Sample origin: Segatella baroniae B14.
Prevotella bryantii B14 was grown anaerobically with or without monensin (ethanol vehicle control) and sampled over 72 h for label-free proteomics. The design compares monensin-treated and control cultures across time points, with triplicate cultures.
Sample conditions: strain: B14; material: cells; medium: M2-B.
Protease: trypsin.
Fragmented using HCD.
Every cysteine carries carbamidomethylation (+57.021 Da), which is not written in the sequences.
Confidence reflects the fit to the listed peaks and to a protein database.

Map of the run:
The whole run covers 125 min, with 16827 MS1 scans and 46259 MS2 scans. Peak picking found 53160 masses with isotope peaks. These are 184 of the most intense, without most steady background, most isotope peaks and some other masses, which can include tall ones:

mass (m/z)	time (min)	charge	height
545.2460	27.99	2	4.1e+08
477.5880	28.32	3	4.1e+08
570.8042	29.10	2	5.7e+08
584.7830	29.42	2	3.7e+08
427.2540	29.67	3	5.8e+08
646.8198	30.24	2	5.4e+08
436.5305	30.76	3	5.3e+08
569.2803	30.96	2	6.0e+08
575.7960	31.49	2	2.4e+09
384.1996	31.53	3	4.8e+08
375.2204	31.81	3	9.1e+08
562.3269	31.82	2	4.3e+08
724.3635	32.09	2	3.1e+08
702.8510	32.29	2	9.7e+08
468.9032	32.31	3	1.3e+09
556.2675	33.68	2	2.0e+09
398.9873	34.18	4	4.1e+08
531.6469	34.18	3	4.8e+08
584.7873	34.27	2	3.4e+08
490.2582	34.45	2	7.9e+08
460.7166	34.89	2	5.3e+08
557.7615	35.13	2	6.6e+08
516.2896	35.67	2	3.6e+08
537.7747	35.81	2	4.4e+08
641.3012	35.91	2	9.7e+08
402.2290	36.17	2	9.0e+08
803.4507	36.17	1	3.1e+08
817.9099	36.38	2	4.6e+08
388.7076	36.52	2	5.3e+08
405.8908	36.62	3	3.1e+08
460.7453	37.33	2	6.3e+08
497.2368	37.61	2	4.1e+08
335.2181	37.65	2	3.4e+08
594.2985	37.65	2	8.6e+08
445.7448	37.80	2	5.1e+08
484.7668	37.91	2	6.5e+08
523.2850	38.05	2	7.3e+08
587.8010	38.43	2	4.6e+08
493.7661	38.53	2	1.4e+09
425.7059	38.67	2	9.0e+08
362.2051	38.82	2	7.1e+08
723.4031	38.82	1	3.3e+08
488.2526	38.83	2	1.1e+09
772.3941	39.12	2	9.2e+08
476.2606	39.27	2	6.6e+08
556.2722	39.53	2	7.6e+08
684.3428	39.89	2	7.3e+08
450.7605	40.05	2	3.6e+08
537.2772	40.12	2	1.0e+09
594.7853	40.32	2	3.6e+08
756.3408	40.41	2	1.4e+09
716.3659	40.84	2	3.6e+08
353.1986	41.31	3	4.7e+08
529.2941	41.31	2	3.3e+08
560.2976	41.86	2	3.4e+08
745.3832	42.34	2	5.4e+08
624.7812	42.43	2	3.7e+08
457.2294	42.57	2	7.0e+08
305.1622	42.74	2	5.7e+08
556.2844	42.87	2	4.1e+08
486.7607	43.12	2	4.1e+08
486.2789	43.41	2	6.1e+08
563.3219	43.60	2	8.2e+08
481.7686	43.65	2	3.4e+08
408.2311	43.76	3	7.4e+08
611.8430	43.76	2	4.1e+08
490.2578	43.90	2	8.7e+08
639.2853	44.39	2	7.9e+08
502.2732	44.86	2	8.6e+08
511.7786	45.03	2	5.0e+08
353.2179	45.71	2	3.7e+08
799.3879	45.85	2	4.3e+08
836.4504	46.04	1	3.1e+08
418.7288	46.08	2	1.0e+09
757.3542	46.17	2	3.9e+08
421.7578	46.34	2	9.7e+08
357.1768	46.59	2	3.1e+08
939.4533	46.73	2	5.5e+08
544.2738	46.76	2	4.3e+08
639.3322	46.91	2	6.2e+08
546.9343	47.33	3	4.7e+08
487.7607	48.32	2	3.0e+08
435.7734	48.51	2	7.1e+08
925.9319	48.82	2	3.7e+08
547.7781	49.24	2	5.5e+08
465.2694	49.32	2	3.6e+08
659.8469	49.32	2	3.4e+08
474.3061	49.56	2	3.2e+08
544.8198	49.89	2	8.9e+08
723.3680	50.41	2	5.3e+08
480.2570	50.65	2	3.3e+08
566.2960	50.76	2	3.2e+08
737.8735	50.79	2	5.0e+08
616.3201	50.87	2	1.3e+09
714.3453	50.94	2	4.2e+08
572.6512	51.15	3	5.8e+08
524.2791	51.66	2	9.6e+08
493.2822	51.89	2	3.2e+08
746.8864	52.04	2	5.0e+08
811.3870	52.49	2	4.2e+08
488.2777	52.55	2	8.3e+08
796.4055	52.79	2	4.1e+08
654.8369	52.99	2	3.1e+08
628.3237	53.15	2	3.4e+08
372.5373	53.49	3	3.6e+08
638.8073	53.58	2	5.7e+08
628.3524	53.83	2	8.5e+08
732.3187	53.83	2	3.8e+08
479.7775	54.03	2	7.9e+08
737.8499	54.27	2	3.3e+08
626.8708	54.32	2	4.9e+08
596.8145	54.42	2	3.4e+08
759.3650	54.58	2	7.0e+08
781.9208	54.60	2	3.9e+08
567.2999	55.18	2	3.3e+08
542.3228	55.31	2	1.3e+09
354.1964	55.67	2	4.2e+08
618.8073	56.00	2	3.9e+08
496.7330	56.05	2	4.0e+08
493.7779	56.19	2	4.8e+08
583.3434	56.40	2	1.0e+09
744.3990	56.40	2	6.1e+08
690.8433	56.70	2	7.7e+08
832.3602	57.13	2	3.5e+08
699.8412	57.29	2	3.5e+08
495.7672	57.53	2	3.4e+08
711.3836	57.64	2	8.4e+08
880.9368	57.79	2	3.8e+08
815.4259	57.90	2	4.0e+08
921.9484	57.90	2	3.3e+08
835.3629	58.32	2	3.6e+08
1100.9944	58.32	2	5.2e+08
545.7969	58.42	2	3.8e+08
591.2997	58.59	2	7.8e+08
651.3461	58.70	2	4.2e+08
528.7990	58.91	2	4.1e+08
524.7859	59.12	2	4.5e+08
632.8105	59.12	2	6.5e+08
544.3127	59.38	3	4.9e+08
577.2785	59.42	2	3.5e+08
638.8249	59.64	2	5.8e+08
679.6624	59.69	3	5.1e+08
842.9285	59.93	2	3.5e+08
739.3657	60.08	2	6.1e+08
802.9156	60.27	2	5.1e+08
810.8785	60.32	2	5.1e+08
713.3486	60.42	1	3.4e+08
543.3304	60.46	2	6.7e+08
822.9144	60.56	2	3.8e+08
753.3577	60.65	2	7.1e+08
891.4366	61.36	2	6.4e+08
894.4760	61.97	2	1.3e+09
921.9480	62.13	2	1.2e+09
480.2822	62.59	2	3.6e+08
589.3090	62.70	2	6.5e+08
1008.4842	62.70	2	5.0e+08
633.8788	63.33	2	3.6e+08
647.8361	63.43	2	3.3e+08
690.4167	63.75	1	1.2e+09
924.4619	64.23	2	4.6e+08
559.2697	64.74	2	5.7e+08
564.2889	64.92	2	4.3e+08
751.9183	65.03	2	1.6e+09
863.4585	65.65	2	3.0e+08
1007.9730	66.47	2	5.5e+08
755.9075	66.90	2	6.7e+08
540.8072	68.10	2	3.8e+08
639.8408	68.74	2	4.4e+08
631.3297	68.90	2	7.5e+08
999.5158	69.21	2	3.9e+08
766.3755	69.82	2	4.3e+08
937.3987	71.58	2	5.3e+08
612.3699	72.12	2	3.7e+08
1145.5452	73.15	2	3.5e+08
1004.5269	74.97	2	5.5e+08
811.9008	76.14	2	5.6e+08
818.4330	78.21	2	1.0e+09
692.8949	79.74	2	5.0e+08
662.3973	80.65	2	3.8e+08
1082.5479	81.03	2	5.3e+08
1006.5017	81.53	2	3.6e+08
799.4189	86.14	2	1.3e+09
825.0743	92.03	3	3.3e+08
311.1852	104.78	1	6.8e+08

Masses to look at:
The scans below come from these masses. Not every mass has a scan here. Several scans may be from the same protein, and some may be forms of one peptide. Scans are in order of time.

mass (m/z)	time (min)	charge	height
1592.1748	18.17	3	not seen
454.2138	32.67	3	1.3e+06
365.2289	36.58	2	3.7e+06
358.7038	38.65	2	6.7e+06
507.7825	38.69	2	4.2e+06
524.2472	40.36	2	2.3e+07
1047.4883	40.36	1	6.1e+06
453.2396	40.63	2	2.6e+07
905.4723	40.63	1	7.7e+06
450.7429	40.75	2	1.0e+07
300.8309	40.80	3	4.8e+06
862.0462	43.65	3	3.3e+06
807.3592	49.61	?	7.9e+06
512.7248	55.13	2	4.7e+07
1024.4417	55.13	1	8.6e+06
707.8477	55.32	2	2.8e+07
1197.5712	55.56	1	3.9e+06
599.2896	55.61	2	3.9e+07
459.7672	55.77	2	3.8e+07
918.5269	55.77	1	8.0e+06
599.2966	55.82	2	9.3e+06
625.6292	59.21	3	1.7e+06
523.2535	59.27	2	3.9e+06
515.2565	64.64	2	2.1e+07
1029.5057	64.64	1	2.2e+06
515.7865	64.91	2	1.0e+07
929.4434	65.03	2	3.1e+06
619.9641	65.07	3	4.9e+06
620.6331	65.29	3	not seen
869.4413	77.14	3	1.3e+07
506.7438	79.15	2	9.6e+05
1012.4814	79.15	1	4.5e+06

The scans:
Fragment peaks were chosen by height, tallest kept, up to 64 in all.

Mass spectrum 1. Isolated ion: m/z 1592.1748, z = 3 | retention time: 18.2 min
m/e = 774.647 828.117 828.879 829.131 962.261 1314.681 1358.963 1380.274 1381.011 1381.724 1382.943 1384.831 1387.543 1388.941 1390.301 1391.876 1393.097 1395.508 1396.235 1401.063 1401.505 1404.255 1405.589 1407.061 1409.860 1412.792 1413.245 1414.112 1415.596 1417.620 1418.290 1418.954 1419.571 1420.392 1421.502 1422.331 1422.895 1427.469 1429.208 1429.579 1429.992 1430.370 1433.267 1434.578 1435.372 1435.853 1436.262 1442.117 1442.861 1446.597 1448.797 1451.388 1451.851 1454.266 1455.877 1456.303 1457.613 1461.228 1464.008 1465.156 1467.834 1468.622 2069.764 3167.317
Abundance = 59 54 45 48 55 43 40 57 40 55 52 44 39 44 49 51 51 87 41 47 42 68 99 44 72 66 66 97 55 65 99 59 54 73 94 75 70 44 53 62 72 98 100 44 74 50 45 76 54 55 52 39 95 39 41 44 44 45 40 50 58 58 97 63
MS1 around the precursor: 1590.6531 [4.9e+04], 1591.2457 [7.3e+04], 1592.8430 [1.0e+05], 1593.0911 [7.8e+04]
Top candidate: no reliable match

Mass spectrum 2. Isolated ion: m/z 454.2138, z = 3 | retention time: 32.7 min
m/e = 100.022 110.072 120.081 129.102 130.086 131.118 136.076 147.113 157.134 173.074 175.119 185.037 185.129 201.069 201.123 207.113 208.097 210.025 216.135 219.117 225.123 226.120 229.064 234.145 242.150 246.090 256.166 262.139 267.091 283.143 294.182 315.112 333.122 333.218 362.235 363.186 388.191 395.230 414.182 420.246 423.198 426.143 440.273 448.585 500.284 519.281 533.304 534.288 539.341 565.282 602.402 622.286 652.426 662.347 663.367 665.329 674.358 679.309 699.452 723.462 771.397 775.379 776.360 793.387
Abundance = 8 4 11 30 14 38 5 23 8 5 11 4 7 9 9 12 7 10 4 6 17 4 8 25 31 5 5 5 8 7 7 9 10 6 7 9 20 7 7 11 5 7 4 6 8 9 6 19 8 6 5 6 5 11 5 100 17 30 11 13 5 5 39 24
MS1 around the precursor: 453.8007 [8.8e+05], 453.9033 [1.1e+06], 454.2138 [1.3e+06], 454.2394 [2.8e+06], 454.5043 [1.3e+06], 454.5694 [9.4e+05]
Top candidate: not identified

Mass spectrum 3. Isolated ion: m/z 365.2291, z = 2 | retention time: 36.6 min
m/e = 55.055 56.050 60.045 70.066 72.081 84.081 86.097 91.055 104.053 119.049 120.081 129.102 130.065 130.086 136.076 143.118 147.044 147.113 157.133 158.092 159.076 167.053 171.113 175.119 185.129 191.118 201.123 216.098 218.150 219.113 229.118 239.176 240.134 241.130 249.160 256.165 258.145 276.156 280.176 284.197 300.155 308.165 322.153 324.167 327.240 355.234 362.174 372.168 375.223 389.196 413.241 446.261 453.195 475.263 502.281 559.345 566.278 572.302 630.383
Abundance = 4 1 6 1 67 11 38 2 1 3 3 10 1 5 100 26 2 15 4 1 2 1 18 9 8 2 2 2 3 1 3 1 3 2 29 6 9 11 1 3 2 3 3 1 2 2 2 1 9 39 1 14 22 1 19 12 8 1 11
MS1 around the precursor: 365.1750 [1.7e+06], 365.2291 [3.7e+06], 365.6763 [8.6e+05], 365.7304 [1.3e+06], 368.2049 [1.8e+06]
Top candidate: VAIAVEK (0.99)
Protein: Putative lipoprotein (PBR_2734, D8DZ21, Segatella baroniae)
Interpreted peaks: 147.113 (y1) | 276.156 (y2) | 375.223 (y3) | 446.261 (y4) | 559.345 (y5) | 280.176 (y5++) | 630.383 (y6) | 171.113 (b2) | 284.197 (b3) | 355.234 (b4) | 129.102 (y1-H2O) | 130.086 (y1-NH3) | 258.145 (y2-H2O) | 143.118 (a2) | 327.240 (a4) | 157.133 (int. AI-CO) | 185.129 (int. AI) | 201.123 (int. VE-CO) | 229.118 (int. VE) | 256.165 (int. AIA) | 300.155 (int. AVE) | 413.241 (int. IAVE) | 72.081 (imm. V) | 84.081 (imm. K-NH3) | 86.097 (imm. L/I)

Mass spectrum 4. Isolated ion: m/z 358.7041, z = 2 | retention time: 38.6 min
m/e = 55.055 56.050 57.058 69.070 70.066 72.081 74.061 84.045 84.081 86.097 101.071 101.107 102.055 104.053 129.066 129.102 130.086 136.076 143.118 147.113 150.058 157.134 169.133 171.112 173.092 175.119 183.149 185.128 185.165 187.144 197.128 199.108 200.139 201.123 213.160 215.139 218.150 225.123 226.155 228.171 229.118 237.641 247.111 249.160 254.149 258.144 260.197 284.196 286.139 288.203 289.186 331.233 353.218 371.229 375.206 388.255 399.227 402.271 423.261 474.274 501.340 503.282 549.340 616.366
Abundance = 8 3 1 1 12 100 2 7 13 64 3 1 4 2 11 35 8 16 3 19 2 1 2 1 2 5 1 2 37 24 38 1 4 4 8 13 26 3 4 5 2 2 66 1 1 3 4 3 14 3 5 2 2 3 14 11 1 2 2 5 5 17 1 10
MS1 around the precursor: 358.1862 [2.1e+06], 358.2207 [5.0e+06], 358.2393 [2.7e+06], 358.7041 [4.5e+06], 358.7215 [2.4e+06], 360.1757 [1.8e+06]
Top candidate: no confident match

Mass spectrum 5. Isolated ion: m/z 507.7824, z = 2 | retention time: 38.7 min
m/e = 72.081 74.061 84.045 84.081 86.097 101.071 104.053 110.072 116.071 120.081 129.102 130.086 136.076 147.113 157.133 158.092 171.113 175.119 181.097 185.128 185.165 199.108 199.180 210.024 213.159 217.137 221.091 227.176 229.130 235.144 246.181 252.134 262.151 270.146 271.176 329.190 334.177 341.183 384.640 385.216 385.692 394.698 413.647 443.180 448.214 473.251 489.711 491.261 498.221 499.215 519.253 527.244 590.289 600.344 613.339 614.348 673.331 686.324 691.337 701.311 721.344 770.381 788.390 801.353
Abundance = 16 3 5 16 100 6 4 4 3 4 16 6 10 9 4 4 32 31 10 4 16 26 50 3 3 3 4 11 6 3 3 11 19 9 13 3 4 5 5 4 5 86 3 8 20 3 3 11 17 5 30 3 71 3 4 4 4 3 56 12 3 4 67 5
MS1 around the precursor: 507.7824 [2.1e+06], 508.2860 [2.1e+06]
Top candidate: LLPTAAGESR (0.99)
Protein: Putative lipoprotein (PBR_2734, D8DZ21, Segatella baroniae)
Interpreted peaks: 175.119 (y1) | 262.151 (y2) | 448.214 (y4) | 519.253 (y5) | 590.289 (y6) | 691.337 (y7) | 788.390 (y8) | 394.698 (y8++) | 227.176 (b2) | 158.092 (y1-NH3) | 673.331 (y7-H2O) | 770.381 (y8-H2O) | 385.692 (y8-H2O++) | 199.180 (a2) | 171.113 (int. PT-CO) | 181.097 (int. PT-H2O) | 199.108 (int. PT) | 252.134 (int. PTA-H2O) | 270.146 (int. PTA) | 341.183 (int. PTAA) | 527.244 (int. PTAAGE) | 74.061 (imm. T) | 84.045 (imm. E-H2O) | 86.097 (imm. L/I)

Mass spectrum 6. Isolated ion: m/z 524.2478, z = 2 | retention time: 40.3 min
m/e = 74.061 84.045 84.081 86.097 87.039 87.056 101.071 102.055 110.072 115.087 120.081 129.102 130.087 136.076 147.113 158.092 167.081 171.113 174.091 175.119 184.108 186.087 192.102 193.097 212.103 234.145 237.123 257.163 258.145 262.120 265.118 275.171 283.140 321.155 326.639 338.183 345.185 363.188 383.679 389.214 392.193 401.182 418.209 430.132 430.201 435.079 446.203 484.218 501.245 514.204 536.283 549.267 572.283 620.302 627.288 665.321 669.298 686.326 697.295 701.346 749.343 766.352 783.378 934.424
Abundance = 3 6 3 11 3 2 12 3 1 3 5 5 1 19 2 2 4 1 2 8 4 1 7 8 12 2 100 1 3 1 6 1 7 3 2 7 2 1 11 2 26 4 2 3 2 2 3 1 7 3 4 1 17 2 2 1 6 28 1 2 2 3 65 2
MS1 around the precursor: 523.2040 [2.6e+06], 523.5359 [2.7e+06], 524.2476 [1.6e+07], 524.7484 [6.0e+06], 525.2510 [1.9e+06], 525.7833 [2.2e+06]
Top candidate: TYPNAYYR (0.99)
Protein: Pullulanase, type I (pulA, D8DXY8, Segatella baroniae)
Interpreted peaks: 175.119 (y1) | 338.183 (y2) | 501.245 (y3) | 572.283 (y4) | 686.326 (y5) | 783.378 (y6) | 392.193 (y6++) | 265.118 (b2) | 158.092 (y1-NH3) | 321.155 (y2-NH3) | 484.218 (y3-NH3) | 669.298 (y5-NH3) | 766.352 (y6-NH3) | 383.679 (y6-NH3++) | 74.061 (a1) | 237.123 (a2) | 184.108 (int. PN-CO) | 186.087 (int. NA) | 212.103 (int. PN) | 283.140 (int. PNA) | 446.203 (int. YPNA) | 87.056 (imm. N) | 136.076 (imm. Y)

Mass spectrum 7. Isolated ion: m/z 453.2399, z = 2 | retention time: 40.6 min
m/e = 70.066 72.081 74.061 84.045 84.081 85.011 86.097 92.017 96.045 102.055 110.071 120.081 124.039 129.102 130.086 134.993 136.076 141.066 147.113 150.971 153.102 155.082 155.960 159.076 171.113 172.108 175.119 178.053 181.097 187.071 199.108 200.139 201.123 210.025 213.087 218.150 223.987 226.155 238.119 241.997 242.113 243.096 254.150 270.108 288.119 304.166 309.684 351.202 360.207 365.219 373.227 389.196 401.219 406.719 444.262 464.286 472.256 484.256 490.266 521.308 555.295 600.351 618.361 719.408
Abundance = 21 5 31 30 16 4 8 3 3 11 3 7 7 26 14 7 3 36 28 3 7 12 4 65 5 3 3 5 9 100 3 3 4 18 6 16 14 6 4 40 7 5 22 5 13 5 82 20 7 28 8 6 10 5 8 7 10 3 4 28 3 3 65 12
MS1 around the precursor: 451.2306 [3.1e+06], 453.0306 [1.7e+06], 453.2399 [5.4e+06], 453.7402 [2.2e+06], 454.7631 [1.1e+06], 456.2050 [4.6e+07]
Top candidate: GETPGVFAK (0.99)
Protein: Pullulanase, type I (pulA, D8DXY8, Segatella baroniae)
Interpreted peaks: 147.113 (y1) | 218.150 (y2) | 365.219 (y3) | 464.286 (y4) | 521.308 (y5) | 618.361 (y6) | 309.684 (y6++) | 719.408 (y7) | 360.207 (y7++) | 187.071 (b2) | 288.119 (b3) | 129.102 (y1-H2O) | 130.086 (y1-NH3) | 200.139 (y2-H2O) | 201.123 (y2-NH3) | 351.202 (y7-H2O++) | 270.108 (b3-H2O) | 159.076 (a2) | 155.082 (int. PG) | 171.113 (int. TP-CO) | 181.097 (int. TP-H2O) | 199.108 (int. TP) | 254.150 (int. PGV) | 304.166 (int. GVF) | 401.219 (int. PGVF) | 472.256 (int. PGVFA) | 70.066 (imm. P) | 72.081 (imm. V) | 74.061 (imm. T) | 84.045 (imm. E-H2O) | 84.081 (imm. K-NH3) | 102.055 (imm. E) | 120.081 (imm. F)

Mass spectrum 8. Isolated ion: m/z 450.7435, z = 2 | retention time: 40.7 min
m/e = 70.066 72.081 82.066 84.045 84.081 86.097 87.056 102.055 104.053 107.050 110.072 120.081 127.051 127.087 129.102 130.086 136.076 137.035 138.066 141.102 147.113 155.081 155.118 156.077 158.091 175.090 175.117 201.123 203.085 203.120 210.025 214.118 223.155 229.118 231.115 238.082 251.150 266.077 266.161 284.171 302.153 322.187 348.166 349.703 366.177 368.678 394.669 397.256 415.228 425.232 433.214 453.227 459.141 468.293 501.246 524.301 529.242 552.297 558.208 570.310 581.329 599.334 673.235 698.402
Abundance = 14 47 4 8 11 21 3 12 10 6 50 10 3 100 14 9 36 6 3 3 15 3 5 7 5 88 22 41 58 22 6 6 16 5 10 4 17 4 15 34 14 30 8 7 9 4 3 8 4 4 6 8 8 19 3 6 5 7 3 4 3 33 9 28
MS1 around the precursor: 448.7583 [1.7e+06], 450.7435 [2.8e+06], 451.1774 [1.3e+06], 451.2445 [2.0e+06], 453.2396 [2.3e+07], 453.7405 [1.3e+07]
Top candidate: AMVMALHK (0.99)
Protein: Pullulanase, type I (pulA, D8DXY8, Segatella baroniae)
Interpreted peaks: 147.113 (y1) | 284.171 (y2) | 397.256 (y3) | 468.293 (y4) | 599.334 (y5) | 698.402 (y6) | 349.703 (y6++) | 415.228 (y7++) | 203.085 (b2) | 302.153 (b3) | 129.102 (y1-H2O) | 130.086 (y1-NH3) | 266.161 (y2-H2O) | 175.090 (a2) | 203.120 (int. MV-CO) | 223.155 (int. LH-CO) | 231.115 (int. MV) | 251.150 (int. LH) | 322.187 (int. ALH) | 453.227 (int. MALH) | 72.081 (imm. V) | 84.081 (imm. K-NH3) | 86.097 (imm. L/I) | 104.053 (imm. M) | 110.072 (imm. H)

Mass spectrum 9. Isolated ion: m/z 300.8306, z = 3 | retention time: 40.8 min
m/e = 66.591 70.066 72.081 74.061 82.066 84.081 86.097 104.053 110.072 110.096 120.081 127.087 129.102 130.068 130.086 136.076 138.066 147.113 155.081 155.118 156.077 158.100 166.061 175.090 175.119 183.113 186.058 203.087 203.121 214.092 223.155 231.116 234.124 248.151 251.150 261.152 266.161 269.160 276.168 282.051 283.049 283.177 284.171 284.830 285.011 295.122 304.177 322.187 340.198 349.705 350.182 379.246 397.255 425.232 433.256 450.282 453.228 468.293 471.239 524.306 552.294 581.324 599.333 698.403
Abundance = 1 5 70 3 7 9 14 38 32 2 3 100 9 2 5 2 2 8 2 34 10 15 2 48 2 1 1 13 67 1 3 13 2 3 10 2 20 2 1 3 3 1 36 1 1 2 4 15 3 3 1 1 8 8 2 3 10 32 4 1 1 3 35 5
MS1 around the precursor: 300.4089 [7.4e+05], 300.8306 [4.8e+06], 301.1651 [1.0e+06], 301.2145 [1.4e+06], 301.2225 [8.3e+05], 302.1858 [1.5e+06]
Same neutral mass as scan 8, at another charge and at about the same time. Shared peaks include that scan's b2, y1, y2, y3, y4, y5, y6 and y6++.
Top candidate: AMVMALHK (0.99)
Protein: Pullulanase, type I (pulA, D8DXY8, Segatella baroniae)
Interpreted peaks: 147.113 (y1) | 74.061 (y1++) | 284.171 (y2) | 397.255 (y3) | 468.293 (y4) | 599.333 (y5) | 698.403 (y6) | 349.705 (y6++) | 203.087 (b2) | 129.102 (y1-H2O) | 130.086 (y1-NH3) | 266.161 (y2-H2O) | 379.246 (y3-H2O) | 450.282 (y4-H2O) | 175.090 (a2) | 203.121 (int. MV-CO) | 223.155 (int. LH-CO) | 231.116 (int. MV) | 251.150 (int. LH) | 322.187 (int. ALH) | 453.228 (int. MALH) | 72.081 (imm. V) | 84.081 (imm. K-NH3) | 86.097 (imm. L/I) | 104.053 (imm. M) | 110.072 (imm. H)

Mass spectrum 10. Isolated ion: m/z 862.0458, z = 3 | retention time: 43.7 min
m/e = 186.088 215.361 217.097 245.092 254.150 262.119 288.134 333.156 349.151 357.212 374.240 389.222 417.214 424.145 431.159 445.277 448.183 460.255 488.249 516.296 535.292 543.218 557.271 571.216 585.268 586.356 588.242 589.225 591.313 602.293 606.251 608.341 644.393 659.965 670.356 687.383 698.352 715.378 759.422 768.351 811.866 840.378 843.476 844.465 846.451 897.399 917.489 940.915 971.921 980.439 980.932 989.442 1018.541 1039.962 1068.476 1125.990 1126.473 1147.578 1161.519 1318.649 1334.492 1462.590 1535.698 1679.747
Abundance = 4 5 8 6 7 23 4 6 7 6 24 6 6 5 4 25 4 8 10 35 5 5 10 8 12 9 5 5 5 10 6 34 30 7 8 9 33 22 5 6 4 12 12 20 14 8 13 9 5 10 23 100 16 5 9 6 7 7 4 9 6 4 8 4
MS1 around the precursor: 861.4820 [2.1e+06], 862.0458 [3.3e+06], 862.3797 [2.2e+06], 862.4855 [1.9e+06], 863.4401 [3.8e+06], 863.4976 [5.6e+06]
Top candidate: FNADGTPSNGSGCGNETASDKPLMR with an M+1 precursor (0.99)
Protein: Pullulanase, type I (pulA, D8DXY8, Segatella baroniae)
Interpreted peaks: 516.296 (y4) | 644.393 (y5) | 759.422 (y6) | 846.451 (y7) | 917.489 (y8) | 1018.541 (y9) | 1147.578 (y10) | 1318.649 (y12) | 1535.698 (y14) | 768.351 (y14++) | 811.866 (y15++) | 1679.747 (y16) | 840.378 (y16++) | 897.399 (y17++) | 940.915 (y18++) | 989.442 (y19++) | 1039.962 (y20++) | 1068.476 (y21++) | 1125.990 (y22++) | 1161.519 (y23++) | 262.119 (b2) | 333.156 (b3) | 448.183 (b4) | 606.251 (b6) | 980.439 (y19-H2O++) | 980.932 (y19-NH3++) | 245.092 (b2-NH3) | 431.159 (b4-NH3) | 588.242 (b6-H2O) | 589.225 (b6-NH3) | 186.088 (int. NA)

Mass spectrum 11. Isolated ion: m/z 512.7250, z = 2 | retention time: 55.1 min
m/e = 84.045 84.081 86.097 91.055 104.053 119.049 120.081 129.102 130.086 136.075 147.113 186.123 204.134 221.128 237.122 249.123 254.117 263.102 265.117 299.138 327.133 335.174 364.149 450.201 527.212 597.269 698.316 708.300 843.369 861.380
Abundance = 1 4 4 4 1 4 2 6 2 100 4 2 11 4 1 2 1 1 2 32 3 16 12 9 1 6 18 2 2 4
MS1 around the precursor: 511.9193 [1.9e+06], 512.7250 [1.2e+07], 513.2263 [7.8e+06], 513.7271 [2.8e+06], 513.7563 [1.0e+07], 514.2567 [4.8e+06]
Top candidate: YYTFDMGK (0.99)
Protein: Pullulanase, type I (pulA, D8DXY8, Segatella baroniae)
Interpreted peaks: 147.113 (y1) | 204.134 (y2) | 335.174 (y3) | 450.201 (y4) | 597.269 (y5) | 299.138 (y5++) | 698.316 (y6) | 861.380 (y7) | 327.133 (b2) | 129.102 (y1-H2O) | 130.086 (y1-NH3) | 186.123 (y2-H2O) | 843.369 (y7-H2O) | 221.128 (int. TF-CO) | 237.122 (int. YT-CO) | 249.123 (int. TF) | 263.102 (int. FD) | 265.117 (int. YT) | 364.149 (int. TFD) | 527.212 (int. YTFD) | 84.081 (imm. K-NH3) | 104.053 (imm. M) | 120.081 (imm. F) | 136.075 (imm. Y)

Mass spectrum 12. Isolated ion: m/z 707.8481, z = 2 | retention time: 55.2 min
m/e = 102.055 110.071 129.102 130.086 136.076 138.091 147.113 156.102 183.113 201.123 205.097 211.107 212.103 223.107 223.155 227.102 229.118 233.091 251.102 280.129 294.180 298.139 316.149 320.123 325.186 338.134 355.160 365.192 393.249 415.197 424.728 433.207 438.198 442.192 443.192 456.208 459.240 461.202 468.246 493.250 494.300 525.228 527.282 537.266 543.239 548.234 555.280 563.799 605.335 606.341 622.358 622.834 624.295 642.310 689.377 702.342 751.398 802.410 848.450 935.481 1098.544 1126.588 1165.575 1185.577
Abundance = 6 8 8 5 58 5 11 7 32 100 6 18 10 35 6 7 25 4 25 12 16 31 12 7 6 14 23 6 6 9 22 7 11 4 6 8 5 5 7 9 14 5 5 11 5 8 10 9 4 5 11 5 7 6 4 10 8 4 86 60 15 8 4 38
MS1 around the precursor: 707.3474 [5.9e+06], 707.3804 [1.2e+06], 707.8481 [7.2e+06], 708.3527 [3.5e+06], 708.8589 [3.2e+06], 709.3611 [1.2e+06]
Top candidate: EVSYSPEQTVFK with an M+1 precursor (0.99)
Protein: Pullulanase, type I (pulA, D8DXY8, Segatella baroniae)
Interpreted peaks: 147.113 (y1) | 294.180 (y2) | 393.249 (y3) | 494.300 (y4) | 622.358 (y5) | 751.398 (y6) | 848.450 (y7) | 424.728 (y7++) | 935.481 (y8) | 468.246 (y8++) | 1098.544 (y9) | 1185.577 (y10) | 229.118 (b2) | 316.149 (b3) | 129.102 (y1-H2O) | 130.086 (y1-NH3) | 459.240 (y8-H2O++) | 211.107 (b2-H2O) | 298.139 (b3-H2O) | 461.202 (b4-H2O) | 548.234 (b5-H2O) | 102.055 (a1) | 201.123 (a2) | 223.107 (int. SY-CO) | 227.102 (int. PE) | 233.091 (int. SY-H2O) | 251.102 (int. SY) | 320.123 (int. SYS-H2O) | 338.134 (int. SYS) | 355.160 (int. PEQ) | 442.192 (int. SPEQ) | 456.208 (int. PEQT) | 555.280 (int. PEQTV) | 702.342 (int. PEQTVF) | 136.076 (imm. Y)

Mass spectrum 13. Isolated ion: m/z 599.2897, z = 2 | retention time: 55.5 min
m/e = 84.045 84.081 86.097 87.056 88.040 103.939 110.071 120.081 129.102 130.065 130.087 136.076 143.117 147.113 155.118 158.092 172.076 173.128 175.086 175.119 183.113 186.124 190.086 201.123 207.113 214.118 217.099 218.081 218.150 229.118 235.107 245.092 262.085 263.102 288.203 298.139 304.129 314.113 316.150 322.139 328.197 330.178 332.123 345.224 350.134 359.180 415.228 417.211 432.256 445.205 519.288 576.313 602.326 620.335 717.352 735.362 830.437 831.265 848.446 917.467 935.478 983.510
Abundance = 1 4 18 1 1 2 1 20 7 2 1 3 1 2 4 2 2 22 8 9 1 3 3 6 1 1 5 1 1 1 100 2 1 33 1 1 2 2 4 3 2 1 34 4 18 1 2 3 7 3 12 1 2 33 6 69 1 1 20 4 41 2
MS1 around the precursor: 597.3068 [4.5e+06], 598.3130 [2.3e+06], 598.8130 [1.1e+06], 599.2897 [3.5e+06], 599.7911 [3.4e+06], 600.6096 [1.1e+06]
Top candidate: DFSIDTSSGIR (0.99)
Protein: Pullulanase, type I (pulA, D8DXY8, Segatella baroniae)
Interpreted peaks: 175.119 (y1) | 288.203 (y2) | 345.224 (y3) | 432.256 (y4) | 519.288 (y5) | 620.335 (y6) | 735.362 (y7) | 848.446 (y8) | 935.478 (y9) | 263.102 (b2) | 350.134 (b3) | 158.092 (y1-NH3) | 328.197 (y3-NH3) | 415.228 (y4-NH3) | 602.326 (y6-H2O) | 717.352 (y7-H2O) | 359.180 (y7-H2O++) | 830.437 (y8-H2O) | 917.467 (y9-H2O) | 245.092 (b2-H2O) | 332.123 (b3-H2O) | 445.205 (b4-H2O) | 88.040 (a1) | 235.107 (a2) | 322.139 (a3) | 173.128 (int. SI-CO) | 183.113 (int. SI-H2O) | 201.123 (int. SI) | 229.118 (int. ID) | 298.139 (int. SID-H2O) | 316.150 (int. SID) | 86.097 (imm. L/I) | 120.081 (imm. F)

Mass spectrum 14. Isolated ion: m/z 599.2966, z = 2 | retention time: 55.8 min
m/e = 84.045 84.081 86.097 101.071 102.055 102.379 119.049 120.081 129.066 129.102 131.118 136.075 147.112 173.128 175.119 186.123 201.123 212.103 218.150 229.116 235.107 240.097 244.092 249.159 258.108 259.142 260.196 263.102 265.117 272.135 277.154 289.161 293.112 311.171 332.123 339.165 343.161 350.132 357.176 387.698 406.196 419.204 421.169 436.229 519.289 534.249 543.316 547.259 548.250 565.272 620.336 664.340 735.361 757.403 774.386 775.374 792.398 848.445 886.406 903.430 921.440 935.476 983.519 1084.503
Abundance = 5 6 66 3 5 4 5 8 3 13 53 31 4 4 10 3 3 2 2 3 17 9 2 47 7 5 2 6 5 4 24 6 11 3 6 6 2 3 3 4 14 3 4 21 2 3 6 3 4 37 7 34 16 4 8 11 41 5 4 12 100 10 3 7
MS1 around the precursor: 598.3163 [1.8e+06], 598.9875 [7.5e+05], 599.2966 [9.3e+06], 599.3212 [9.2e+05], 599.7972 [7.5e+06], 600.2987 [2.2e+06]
Same precursor as scan 13 and at about the same time. Recurring here: that scan's b2, b3, y1, y5, y6, y7, y8 and y9.
Top candidate: DFSIDTSSGIR (0.90)
Protein: Pullulanase, type I (pulA, D8DXY8, Segatella baroniae)
Interpreted peaks: 175.119 (y1) | 519.289 (y5) | 620.336 (y6) | 735.361 (y7) | 848.445 (y8) | 935.476 (y9) | 263.102 (b2) | 350.132 (b3) | 332.123 (b3-H2O) | 235.107 (a2) | 86.097 (imm. L/I) | 120.081 (imm. F)

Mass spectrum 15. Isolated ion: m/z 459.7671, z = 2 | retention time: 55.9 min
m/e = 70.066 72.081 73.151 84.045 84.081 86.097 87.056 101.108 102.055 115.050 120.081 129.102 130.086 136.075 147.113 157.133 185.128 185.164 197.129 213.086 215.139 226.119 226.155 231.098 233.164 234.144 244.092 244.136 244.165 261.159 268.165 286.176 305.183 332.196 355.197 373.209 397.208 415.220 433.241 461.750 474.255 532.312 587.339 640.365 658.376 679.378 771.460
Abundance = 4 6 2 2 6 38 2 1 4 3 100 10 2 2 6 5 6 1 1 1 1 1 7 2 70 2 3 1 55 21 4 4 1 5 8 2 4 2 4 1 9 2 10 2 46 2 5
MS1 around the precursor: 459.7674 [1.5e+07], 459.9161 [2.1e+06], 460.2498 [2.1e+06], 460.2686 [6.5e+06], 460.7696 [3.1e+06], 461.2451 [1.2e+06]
Top candidate: FLALTEPK (0.99)
Protein: Pullulanase, type I (pulA, D8DXY8, Segatella baroniae)
Interpreted peaks: 147.113 (y1) | 244.165 (y2) | 373.209 (y3) | 474.255 (y4) | 587.339 (y5) | 658.376 (y6) | 771.460 (y7) | 261.159 (b2) | 332.196 (b3) | 129.102 (y1-H2O) | 130.086 (y1-NH3) | 226.155 (y2-H2O) | 355.197 (y3-H2O) | 640.365 (y6-H2O) | 233.164 (a2) | 157.133 (int. LA-CO) | 185.128 (int. LA) | 197.129 (int. LT-H2O) | 213.086 (int. TE-H2O) | 215.139 (int. LT) | 231.098 (int. TE) | 268.165 (int. ALT-H2O) | 286.176 (int. ALT) | 415.220 (int. ALTE) | 70.066 (imm. P) | 84.045 (imm. E-H2O) | 84.081 (imm. K-NH3) | 86.097 (imm. L/I) | 101.108 (imm. K) | 102.055 (imm. E) | 120.081 (imm. F)
Probably co-isolated: GGELVDKFVGAASK (3+), giving 115.050 (b2) | 234.144 (y2) | 244.092 (b3) | 305.183 (y3) | 433.241 (y5) | 532.312 (y6) | 679.378 (y7)

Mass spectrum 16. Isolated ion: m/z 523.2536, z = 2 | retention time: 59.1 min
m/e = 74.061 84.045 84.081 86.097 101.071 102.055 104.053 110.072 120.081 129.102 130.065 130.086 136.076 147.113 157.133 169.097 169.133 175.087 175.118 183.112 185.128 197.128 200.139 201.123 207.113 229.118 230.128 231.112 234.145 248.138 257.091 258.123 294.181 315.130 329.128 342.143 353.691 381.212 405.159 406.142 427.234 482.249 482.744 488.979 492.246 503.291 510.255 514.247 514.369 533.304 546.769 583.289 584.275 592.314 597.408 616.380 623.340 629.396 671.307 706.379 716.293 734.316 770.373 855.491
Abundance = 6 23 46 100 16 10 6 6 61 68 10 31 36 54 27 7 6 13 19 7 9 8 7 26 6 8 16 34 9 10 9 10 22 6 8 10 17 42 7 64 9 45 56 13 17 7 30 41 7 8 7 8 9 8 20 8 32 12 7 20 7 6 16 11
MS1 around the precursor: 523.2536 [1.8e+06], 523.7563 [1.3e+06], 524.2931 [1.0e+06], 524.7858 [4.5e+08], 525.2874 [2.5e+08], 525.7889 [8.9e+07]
Top candidate: QFM(ox)LESFK (0.99)
Protein: Pullulanase, type I (pulA, D8DXY8, Segatella baroniae)
Interpreted peaks: 147.113 (y1) | 294.181 (y2) | 381.212 (y3) | 510.255 (y4) | 623.340 (y5) | 770.373 (y6) | 129.102 (y1-H2O) | 130.086 (y1-NH3) | 492.246 (y4-H2O) | 706.379 (y6-CH4SO) | 258.123 (b2-H2O) | 405.159 (b3-H2O) | 406.142 (b3-NH3) | 734.316 (b6-H2O) | 101.071 (a1) | 248.138 (a2) | 514.247 (precursor-H2O++) | 84.045 (imm. E-H2O) | 84.081 (imm. K-NH3) | 86.097 (imm. L/I) | 102.055 (imm. E) | 104.053 (imm. M) | 120.081 (imm. F)

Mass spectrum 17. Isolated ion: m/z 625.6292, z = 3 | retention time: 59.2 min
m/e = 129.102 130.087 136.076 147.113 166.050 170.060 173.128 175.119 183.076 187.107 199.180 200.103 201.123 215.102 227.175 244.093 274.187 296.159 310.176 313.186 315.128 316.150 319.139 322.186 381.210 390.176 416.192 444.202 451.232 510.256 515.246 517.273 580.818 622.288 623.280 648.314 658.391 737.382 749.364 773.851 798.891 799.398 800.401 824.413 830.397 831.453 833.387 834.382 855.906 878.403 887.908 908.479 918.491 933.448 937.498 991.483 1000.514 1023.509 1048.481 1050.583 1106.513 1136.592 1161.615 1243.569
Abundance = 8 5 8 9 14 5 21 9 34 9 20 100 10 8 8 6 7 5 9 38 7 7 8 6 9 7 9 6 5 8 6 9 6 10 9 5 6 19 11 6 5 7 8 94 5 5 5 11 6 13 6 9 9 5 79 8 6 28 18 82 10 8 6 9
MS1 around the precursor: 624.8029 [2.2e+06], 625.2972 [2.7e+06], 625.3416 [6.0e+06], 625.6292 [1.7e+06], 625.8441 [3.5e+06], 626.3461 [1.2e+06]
Top candidate: VDLM(ox)GVHDIETMNEVR with an M+1 precursor (0.90)
Protein: Pullulanase, type I (pulA, D8DXY8, Segatella baroniae)
Interpreted peaks: 175.119 (y1) | 274.187 (y2) | 517.273 (y4) | 648.314 (y5) | 749.364 (y6) | 878.403 (y7) | 991.483 (y8) | 1106.513 (y9) | 1243.569 (y10) | 622.288 (y10++) | 773.851 (y13++) | 830.397 (y14++) | 887.908 (y15++) | 215.102 (b2) | 316.150 (y5-NH3++) | 855.906 (y15-CH4SO++) | 310.176 (b3-H2O) | 187.107 (a2)

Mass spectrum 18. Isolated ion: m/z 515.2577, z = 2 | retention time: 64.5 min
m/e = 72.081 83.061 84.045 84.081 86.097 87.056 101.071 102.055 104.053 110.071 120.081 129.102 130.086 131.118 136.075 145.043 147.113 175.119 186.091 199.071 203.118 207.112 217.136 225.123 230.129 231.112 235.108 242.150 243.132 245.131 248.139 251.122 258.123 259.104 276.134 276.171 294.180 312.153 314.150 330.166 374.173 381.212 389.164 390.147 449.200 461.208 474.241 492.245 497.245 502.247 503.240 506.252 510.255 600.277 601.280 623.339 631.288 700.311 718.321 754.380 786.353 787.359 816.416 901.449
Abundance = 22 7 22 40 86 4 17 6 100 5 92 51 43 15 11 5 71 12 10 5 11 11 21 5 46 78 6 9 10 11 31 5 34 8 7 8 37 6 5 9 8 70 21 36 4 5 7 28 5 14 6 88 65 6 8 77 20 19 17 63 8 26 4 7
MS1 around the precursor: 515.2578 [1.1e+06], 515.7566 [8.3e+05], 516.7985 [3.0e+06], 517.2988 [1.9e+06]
Compared with scan 16, this peptide measures about 15.99 Da lighter. Shared peaks include that scan's y1, y2, y3, y4 and y5. Moved by the same mass: that scan's y6 to 754.380.
Top candidate: QFMLESFK (0.99)
Protein: Pullulanase, type I (pulA, D8DXY8, Segatella baroniae)
Interpreted peaks: 147.113 (y1) | 294.180 (y2) | 381.212 (y3) | 510.255 (y4) | 623.339 (y5) | 754.380 (y6) | 901.449 (y7) | 276.134 (b2) | 129.102 (y1-H2O) | 130.086 (y1-NH3) | 276.171 (y2-H2O) | 492.245 (y4-H2O) | 258.123 (b2-H2O) | 389.164 (b3-H2O) | 390.147 (b3-NH3) | 502.247 (b4-H2O) | 631.288 (b5-H2O) | 718.321 (b6-H2O) | 101.071 (a1) | 248.139 (a2) | 506.252 (precursor-H2O++) | 207.112 (int. SF-CO) | 217.136 (int. ML-CO) | 225.123 (int. LE-H2O) | 235.108 (int. SF) | 243.132 (int. LE) | 245.131 (int. ML) | 312.153 (int. LES-H2O) | 330.166 (int. LES) | 374.173 (int. MLE) | 461.208 (int. MLES) | 84.045 (imm. E-H2O) | 84.081 (imm. K-NH3) | 86.097 (imm. L/I) | 102.055 (imm. E) | 104.053 (imm. M) | 120.081 (imm. F)

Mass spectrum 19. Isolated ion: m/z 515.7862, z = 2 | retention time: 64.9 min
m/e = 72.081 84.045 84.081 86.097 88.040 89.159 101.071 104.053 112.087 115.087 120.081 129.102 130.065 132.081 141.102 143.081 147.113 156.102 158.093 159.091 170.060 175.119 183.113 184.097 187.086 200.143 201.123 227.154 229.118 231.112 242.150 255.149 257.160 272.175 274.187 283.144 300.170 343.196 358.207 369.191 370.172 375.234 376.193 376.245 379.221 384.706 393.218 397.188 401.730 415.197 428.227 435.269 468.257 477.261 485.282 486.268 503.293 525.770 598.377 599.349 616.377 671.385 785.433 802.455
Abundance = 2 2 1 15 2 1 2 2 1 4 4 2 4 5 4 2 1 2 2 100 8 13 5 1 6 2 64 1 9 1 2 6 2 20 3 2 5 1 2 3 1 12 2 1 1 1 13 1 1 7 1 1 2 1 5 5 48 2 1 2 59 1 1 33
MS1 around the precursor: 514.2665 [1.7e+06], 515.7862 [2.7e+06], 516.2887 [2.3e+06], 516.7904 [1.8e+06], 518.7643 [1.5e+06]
Top candidate: DLWIQTVR (0.99)
Protein: Pullulanase, type I (pulA, D8DXY8, Segatella baroniae)
Interpreted peaks: 175.119 (y1) | 274.187 (y2) | 375.234 (y3) | 503.293 (y4) | 616.377 (y5) | 802.455 (y6) | 401.730 (y6++) | 229.118 (b2) | 415.197 (b3) | 158.093 (y1-NH3) | 257.160 (y2-NH3) | 358.207 (y3-NH3) | 485.282 (y4-H2O) | 486.268 (y4-NH3) | 599.349 (y5-NH3) | 785.433 (y6-NH3) | 393.218 (y6-NH3++) | 397.188 (b3-H2O) | 88.040 (a1) | 201.123 (a2) | 242.150 (int. IQ) | 272.175 (int. LW-CO) | 300.170 (int. LW) | 343.196 (int. IQT) | 428.227 (int. WIQ) | 72.081 (imm. V) | 84.045 (imm. Q-NH3) | 86.097 (imm. L/I) | 101.071 (imm. Q) | 112.087 (imm. R-NH3) | 159.091 (imm. W)

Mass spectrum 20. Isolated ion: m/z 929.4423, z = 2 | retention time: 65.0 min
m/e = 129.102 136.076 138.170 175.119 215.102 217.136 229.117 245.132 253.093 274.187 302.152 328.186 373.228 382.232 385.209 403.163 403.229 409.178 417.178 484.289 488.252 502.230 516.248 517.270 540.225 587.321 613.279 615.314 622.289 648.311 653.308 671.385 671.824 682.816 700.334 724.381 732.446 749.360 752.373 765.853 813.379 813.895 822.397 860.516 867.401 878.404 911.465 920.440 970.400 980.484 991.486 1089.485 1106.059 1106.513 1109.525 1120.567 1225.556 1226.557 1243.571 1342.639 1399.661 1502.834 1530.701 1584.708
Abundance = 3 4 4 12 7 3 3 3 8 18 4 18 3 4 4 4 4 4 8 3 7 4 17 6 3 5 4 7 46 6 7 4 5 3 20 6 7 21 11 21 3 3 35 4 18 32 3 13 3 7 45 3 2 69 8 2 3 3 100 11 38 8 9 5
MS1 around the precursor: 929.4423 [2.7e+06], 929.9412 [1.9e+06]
Top candidate: VDLMGVHDIETMNEVR (0.99)
Protein: Pullulanase, type I (pulA, D8DXY8, Segatella baroniae)
Interpreted peaks: 175.119 (y1) | 274.187 (y2) | 403.229 (y3) | 517.270 (y4) | 648.311 (y5) | 749.360 (y6) | 878.404 (y7) | 991.486 (y8) | 1106.513 (y9) | 1243.571 (y10) | 622.289 (y10++) | 1342.639 (y11) | 671.824 (y11++) | 1399.661 (y12) | 700.334 (y12++) | 1530.701 (y13) | 765.853 (y13++) | 822.397 (y14++) | 215.102 (b2) | 328.186 (b3) | 516.248 (b5) | 615.314 (b6) | 752.373 (b7) | 867.401 (b8) | 980.484 (b9) | 1109.525 (b10) | 1584.708 (b14) | 1089.485 (y9-NH3) | 1225.556 (y10-H2O) | 613.279 (y10-H2O++) | 488.252 (a5) | 587.321 (a6) | 724.381 (a7) | 920.440 (precursor-H2O++) | 217.136 (int. LM-CO) | 229.117 (int. DL) | 245.132 (int. LM) | 253.093 (int. HD) | 302.152 (int. LMG) | 417.178 (int. DLMG) | 1226.557 (y10-H2O isotope)

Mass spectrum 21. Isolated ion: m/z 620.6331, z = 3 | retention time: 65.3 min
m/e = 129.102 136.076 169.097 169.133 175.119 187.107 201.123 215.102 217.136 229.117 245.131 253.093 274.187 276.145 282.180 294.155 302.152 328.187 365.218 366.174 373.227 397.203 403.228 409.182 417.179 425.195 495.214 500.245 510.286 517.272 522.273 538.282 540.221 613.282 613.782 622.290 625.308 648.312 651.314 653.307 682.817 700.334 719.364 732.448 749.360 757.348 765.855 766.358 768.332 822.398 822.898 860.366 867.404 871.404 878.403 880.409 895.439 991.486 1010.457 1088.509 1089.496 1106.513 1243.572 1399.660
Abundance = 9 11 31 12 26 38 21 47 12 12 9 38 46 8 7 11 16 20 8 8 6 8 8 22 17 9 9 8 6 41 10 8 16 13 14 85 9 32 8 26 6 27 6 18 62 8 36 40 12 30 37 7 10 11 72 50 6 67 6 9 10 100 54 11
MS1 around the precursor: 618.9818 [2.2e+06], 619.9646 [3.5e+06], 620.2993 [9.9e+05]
Top candidate: VDLMGVHDIETMNEVR with an M+2 precursor (0.99)
Protein: Pullulanase, type I (pulA, D8DXY8, Segatella baroniae)
Interpreted peaks: 175.119 (y1) | 274.187 (y2) | 403.228 (y3) | 517.272 (y4) | 648.312 (y5) | 749.360 (y6) | 878.403 (y7) | 991.486 (y8) | 1106.513 (y9) | 1243.572 (y10) | 622.290 (y10++) | 1399.660 (y12) | 700.334 (y12++) | 765.855 (y13++) | 822.398 (y14++) | 215.102 (b2) | 328.187 (b3) | 867.404 (b8) | 500.245 (y4-NH3) | 1088.509 (y9-H2O) | 1089.496 (y9-NH3) | 613.282 (y10-H2O++) | 613.782 (y10-NH3++) | 757.348 (y13-NH3++) | 871.404 (y15-NH3++) | 425.195 (b8-H2O++) | 187.107 (a2) | 201.123 (int. DL-CO) | 217.136 (int. LM-CO) | 229.117 (int. DL) | 245.131 (int. LM) | 253.093 (int. HD) | 294.155 (int. GVH) | 302.152 (int. LMG) | 366.174 (int. HDI) | 409.182 (int. GVHD) | 417.179 (int. DLMG) | 766.358 (y13++ isotope) | 822.898 (y14++ isotope)

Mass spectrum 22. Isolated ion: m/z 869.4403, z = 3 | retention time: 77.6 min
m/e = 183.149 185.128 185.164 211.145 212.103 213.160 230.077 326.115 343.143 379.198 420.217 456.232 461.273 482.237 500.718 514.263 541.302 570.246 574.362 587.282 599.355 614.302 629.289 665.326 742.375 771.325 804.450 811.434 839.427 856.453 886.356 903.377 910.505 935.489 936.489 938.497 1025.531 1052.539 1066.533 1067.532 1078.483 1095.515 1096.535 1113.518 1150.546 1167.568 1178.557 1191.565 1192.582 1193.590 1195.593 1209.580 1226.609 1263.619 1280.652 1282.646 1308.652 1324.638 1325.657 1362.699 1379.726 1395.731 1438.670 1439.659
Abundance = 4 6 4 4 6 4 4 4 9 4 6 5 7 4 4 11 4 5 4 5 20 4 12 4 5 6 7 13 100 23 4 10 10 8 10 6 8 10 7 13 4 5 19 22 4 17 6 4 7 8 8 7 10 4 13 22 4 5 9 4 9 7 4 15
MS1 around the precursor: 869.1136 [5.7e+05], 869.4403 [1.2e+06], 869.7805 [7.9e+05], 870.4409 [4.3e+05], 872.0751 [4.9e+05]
Top candidate: DLWIQTVRGN(deam)LVGKYYTFDMGK with an M+1 precursor (0.30) / LASFHHNMIAHTSNRAPRFNGAR with an M+1 precursor (0.20) / DLWIQ(deam)TVRGNLVGKYYTFDMGK with an M+1 precursor (0.10)
Protein: Pullulanase, type I (pulA, D8DXY8, Segatella baroniae), if the peptide is right
Interpreted peaks (top candidate): 1209.580 (y10) | 1308.652 (y11) | 856.453 (b7) | 1191.565 (y10-H2O) | 839.427 (b7-NH3) | 1052.539 (b9-NH3) | 1167.568 (b10-NH3) | 1280.652 (b11-NH3) | 1379.726 (b12-NH3) | 1192.582 (b20-H2O++)

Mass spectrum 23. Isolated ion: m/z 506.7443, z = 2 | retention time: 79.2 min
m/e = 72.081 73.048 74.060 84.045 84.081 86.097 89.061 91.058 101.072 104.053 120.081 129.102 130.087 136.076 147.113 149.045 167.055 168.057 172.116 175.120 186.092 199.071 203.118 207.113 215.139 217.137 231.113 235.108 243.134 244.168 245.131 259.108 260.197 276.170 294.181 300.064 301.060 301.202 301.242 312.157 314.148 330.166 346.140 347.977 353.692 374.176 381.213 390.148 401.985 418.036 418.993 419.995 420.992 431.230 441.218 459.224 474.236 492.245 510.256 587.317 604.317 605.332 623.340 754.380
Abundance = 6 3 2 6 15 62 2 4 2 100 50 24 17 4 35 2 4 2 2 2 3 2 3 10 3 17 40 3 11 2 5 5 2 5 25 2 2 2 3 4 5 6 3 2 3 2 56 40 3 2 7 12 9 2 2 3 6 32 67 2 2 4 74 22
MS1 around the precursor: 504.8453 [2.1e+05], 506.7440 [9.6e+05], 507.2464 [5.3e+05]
Relative to scan 18, this peptide measures about 17.03 Da lighter. Recurring here: scan 18's y1, y2, y3, y4, y5 and y6. Moved by the same mass: that scan's b2 to 259.108.
Top candidate: (pyro)-QFMLESFK (0.99)
Protein: Pullulanase, type I (pulA, D8DXY8, Segatella baroniae)
Interpreted peaks: 147.113 (y1) | 294.181 (y2) | 381.213 (y3) | 510.256 (y4) | 623.340 (y5) | 754.380 (y6) | 259.108 (b2) | 390.148 (b3) | 129.102 (y1-H2O) | 130.087 (y1-NH3) | 276.170 (y2-H2O) | 492.245 (y4-H2O) | 605.332 (y5-H2O) | 84.045 (a1) | 231.113 (a2) | 207.113 (int. SF-CO) | 215.139 (int. LE-CO) | 217.137 (int. ML-CO) | 235.108 (int. SF) | 243.134 (int. LE) | 245.131 (int. ML) | 312.157 (int. LES-H2O) | 330.166 (int. LES) | 374.176 (int. MLE) | 84.081 (imm. K-NH3) | 86.097 (imm. L/I) | 101.072 (imm. Q) | 104.053 (imm. M) | 120.081 (imm. F)

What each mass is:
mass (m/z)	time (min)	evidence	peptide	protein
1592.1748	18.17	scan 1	unlabelled	-
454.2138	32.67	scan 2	unlabelled	-
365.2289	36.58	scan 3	VAIAVEK	Putative lipoprotein (D8DZ21)
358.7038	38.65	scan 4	unlabelled	-
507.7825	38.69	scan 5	LLPTAAGESR	Putative lipoprotein (D8DZ21)
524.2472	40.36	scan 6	TYPNAYYR	pulA
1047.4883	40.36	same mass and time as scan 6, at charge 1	TYPNAYYR	pulA
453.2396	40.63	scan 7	GETPGVFAK	pulA
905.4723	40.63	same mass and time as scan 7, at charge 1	GETPGVFAK	pulA
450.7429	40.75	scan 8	AMVMALHK	pulA
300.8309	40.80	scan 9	AMVMALHK	pulA
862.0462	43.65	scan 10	FNADGTPSNGSGCGNETASDKPLMR with an M+1 precursor	pulA
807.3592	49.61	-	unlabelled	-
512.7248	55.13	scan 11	YYTFDMGK	pulA
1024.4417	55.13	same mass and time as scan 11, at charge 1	YYTFDMGK	pulA
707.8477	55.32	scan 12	EVSYSPEQTVFK with an M+1 precursor	pulA
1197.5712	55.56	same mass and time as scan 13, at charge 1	DFSIDTSSGIR	pulA
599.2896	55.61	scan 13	DFSIDTSSGIR	pulA
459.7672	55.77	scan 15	FLALTEPK	pulA
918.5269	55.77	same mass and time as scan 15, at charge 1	FLALTEPK	pulA
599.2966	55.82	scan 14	DFSIDTSSGIR	pulA
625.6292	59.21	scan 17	VDLM(ox)GVHDIETMNEVR with an M+1 precursor	pulA
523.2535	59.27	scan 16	QFM(ox)LESFK	pulA
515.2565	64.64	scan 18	QFMLESFK	pulA
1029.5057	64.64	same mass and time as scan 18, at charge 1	QFMLESFK	pulA
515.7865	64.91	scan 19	DLWIQTVR	pulA
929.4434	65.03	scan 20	VDLMGVHDIETMNEVR	pulA
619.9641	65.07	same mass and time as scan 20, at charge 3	VDLMGVHDIETMNEVR	pulA
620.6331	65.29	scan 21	VDLMGVHDIETMNEVR with an M+2 precursor	pulA
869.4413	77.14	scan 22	DLWIQTVRGN(deam)LVGKYYTFDMGK with an M+1 precursor (only a guess)	pulA, if the peptide is right
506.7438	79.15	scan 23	(pyro)-QFMLESFK	pulA
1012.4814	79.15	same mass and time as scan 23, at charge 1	(pyro)-QFMLESFK	pulA

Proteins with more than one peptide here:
- Scans 3 and 5: 2 peptides of Putative lipoprotein (PBR_2734, D8DZ21, Segatella baroniae). These scans cover residues 194-200 and 248-257 of its 328 residues.
- Scans 6, 7, 8, 9, 10, 11, 12, 13, 14, 15, 16, 17, 18, 19, 20, 21 and 23: 11 peptides of Pullulanase, type I (pulA, D8DXY8, Segatella baroniae). These scans cover residues 18-29, 61-68, 75-91, 136-146, 151-158, 224-231, 256-296 and 309-324 of its 625 residues. Scan 22 may belong here too.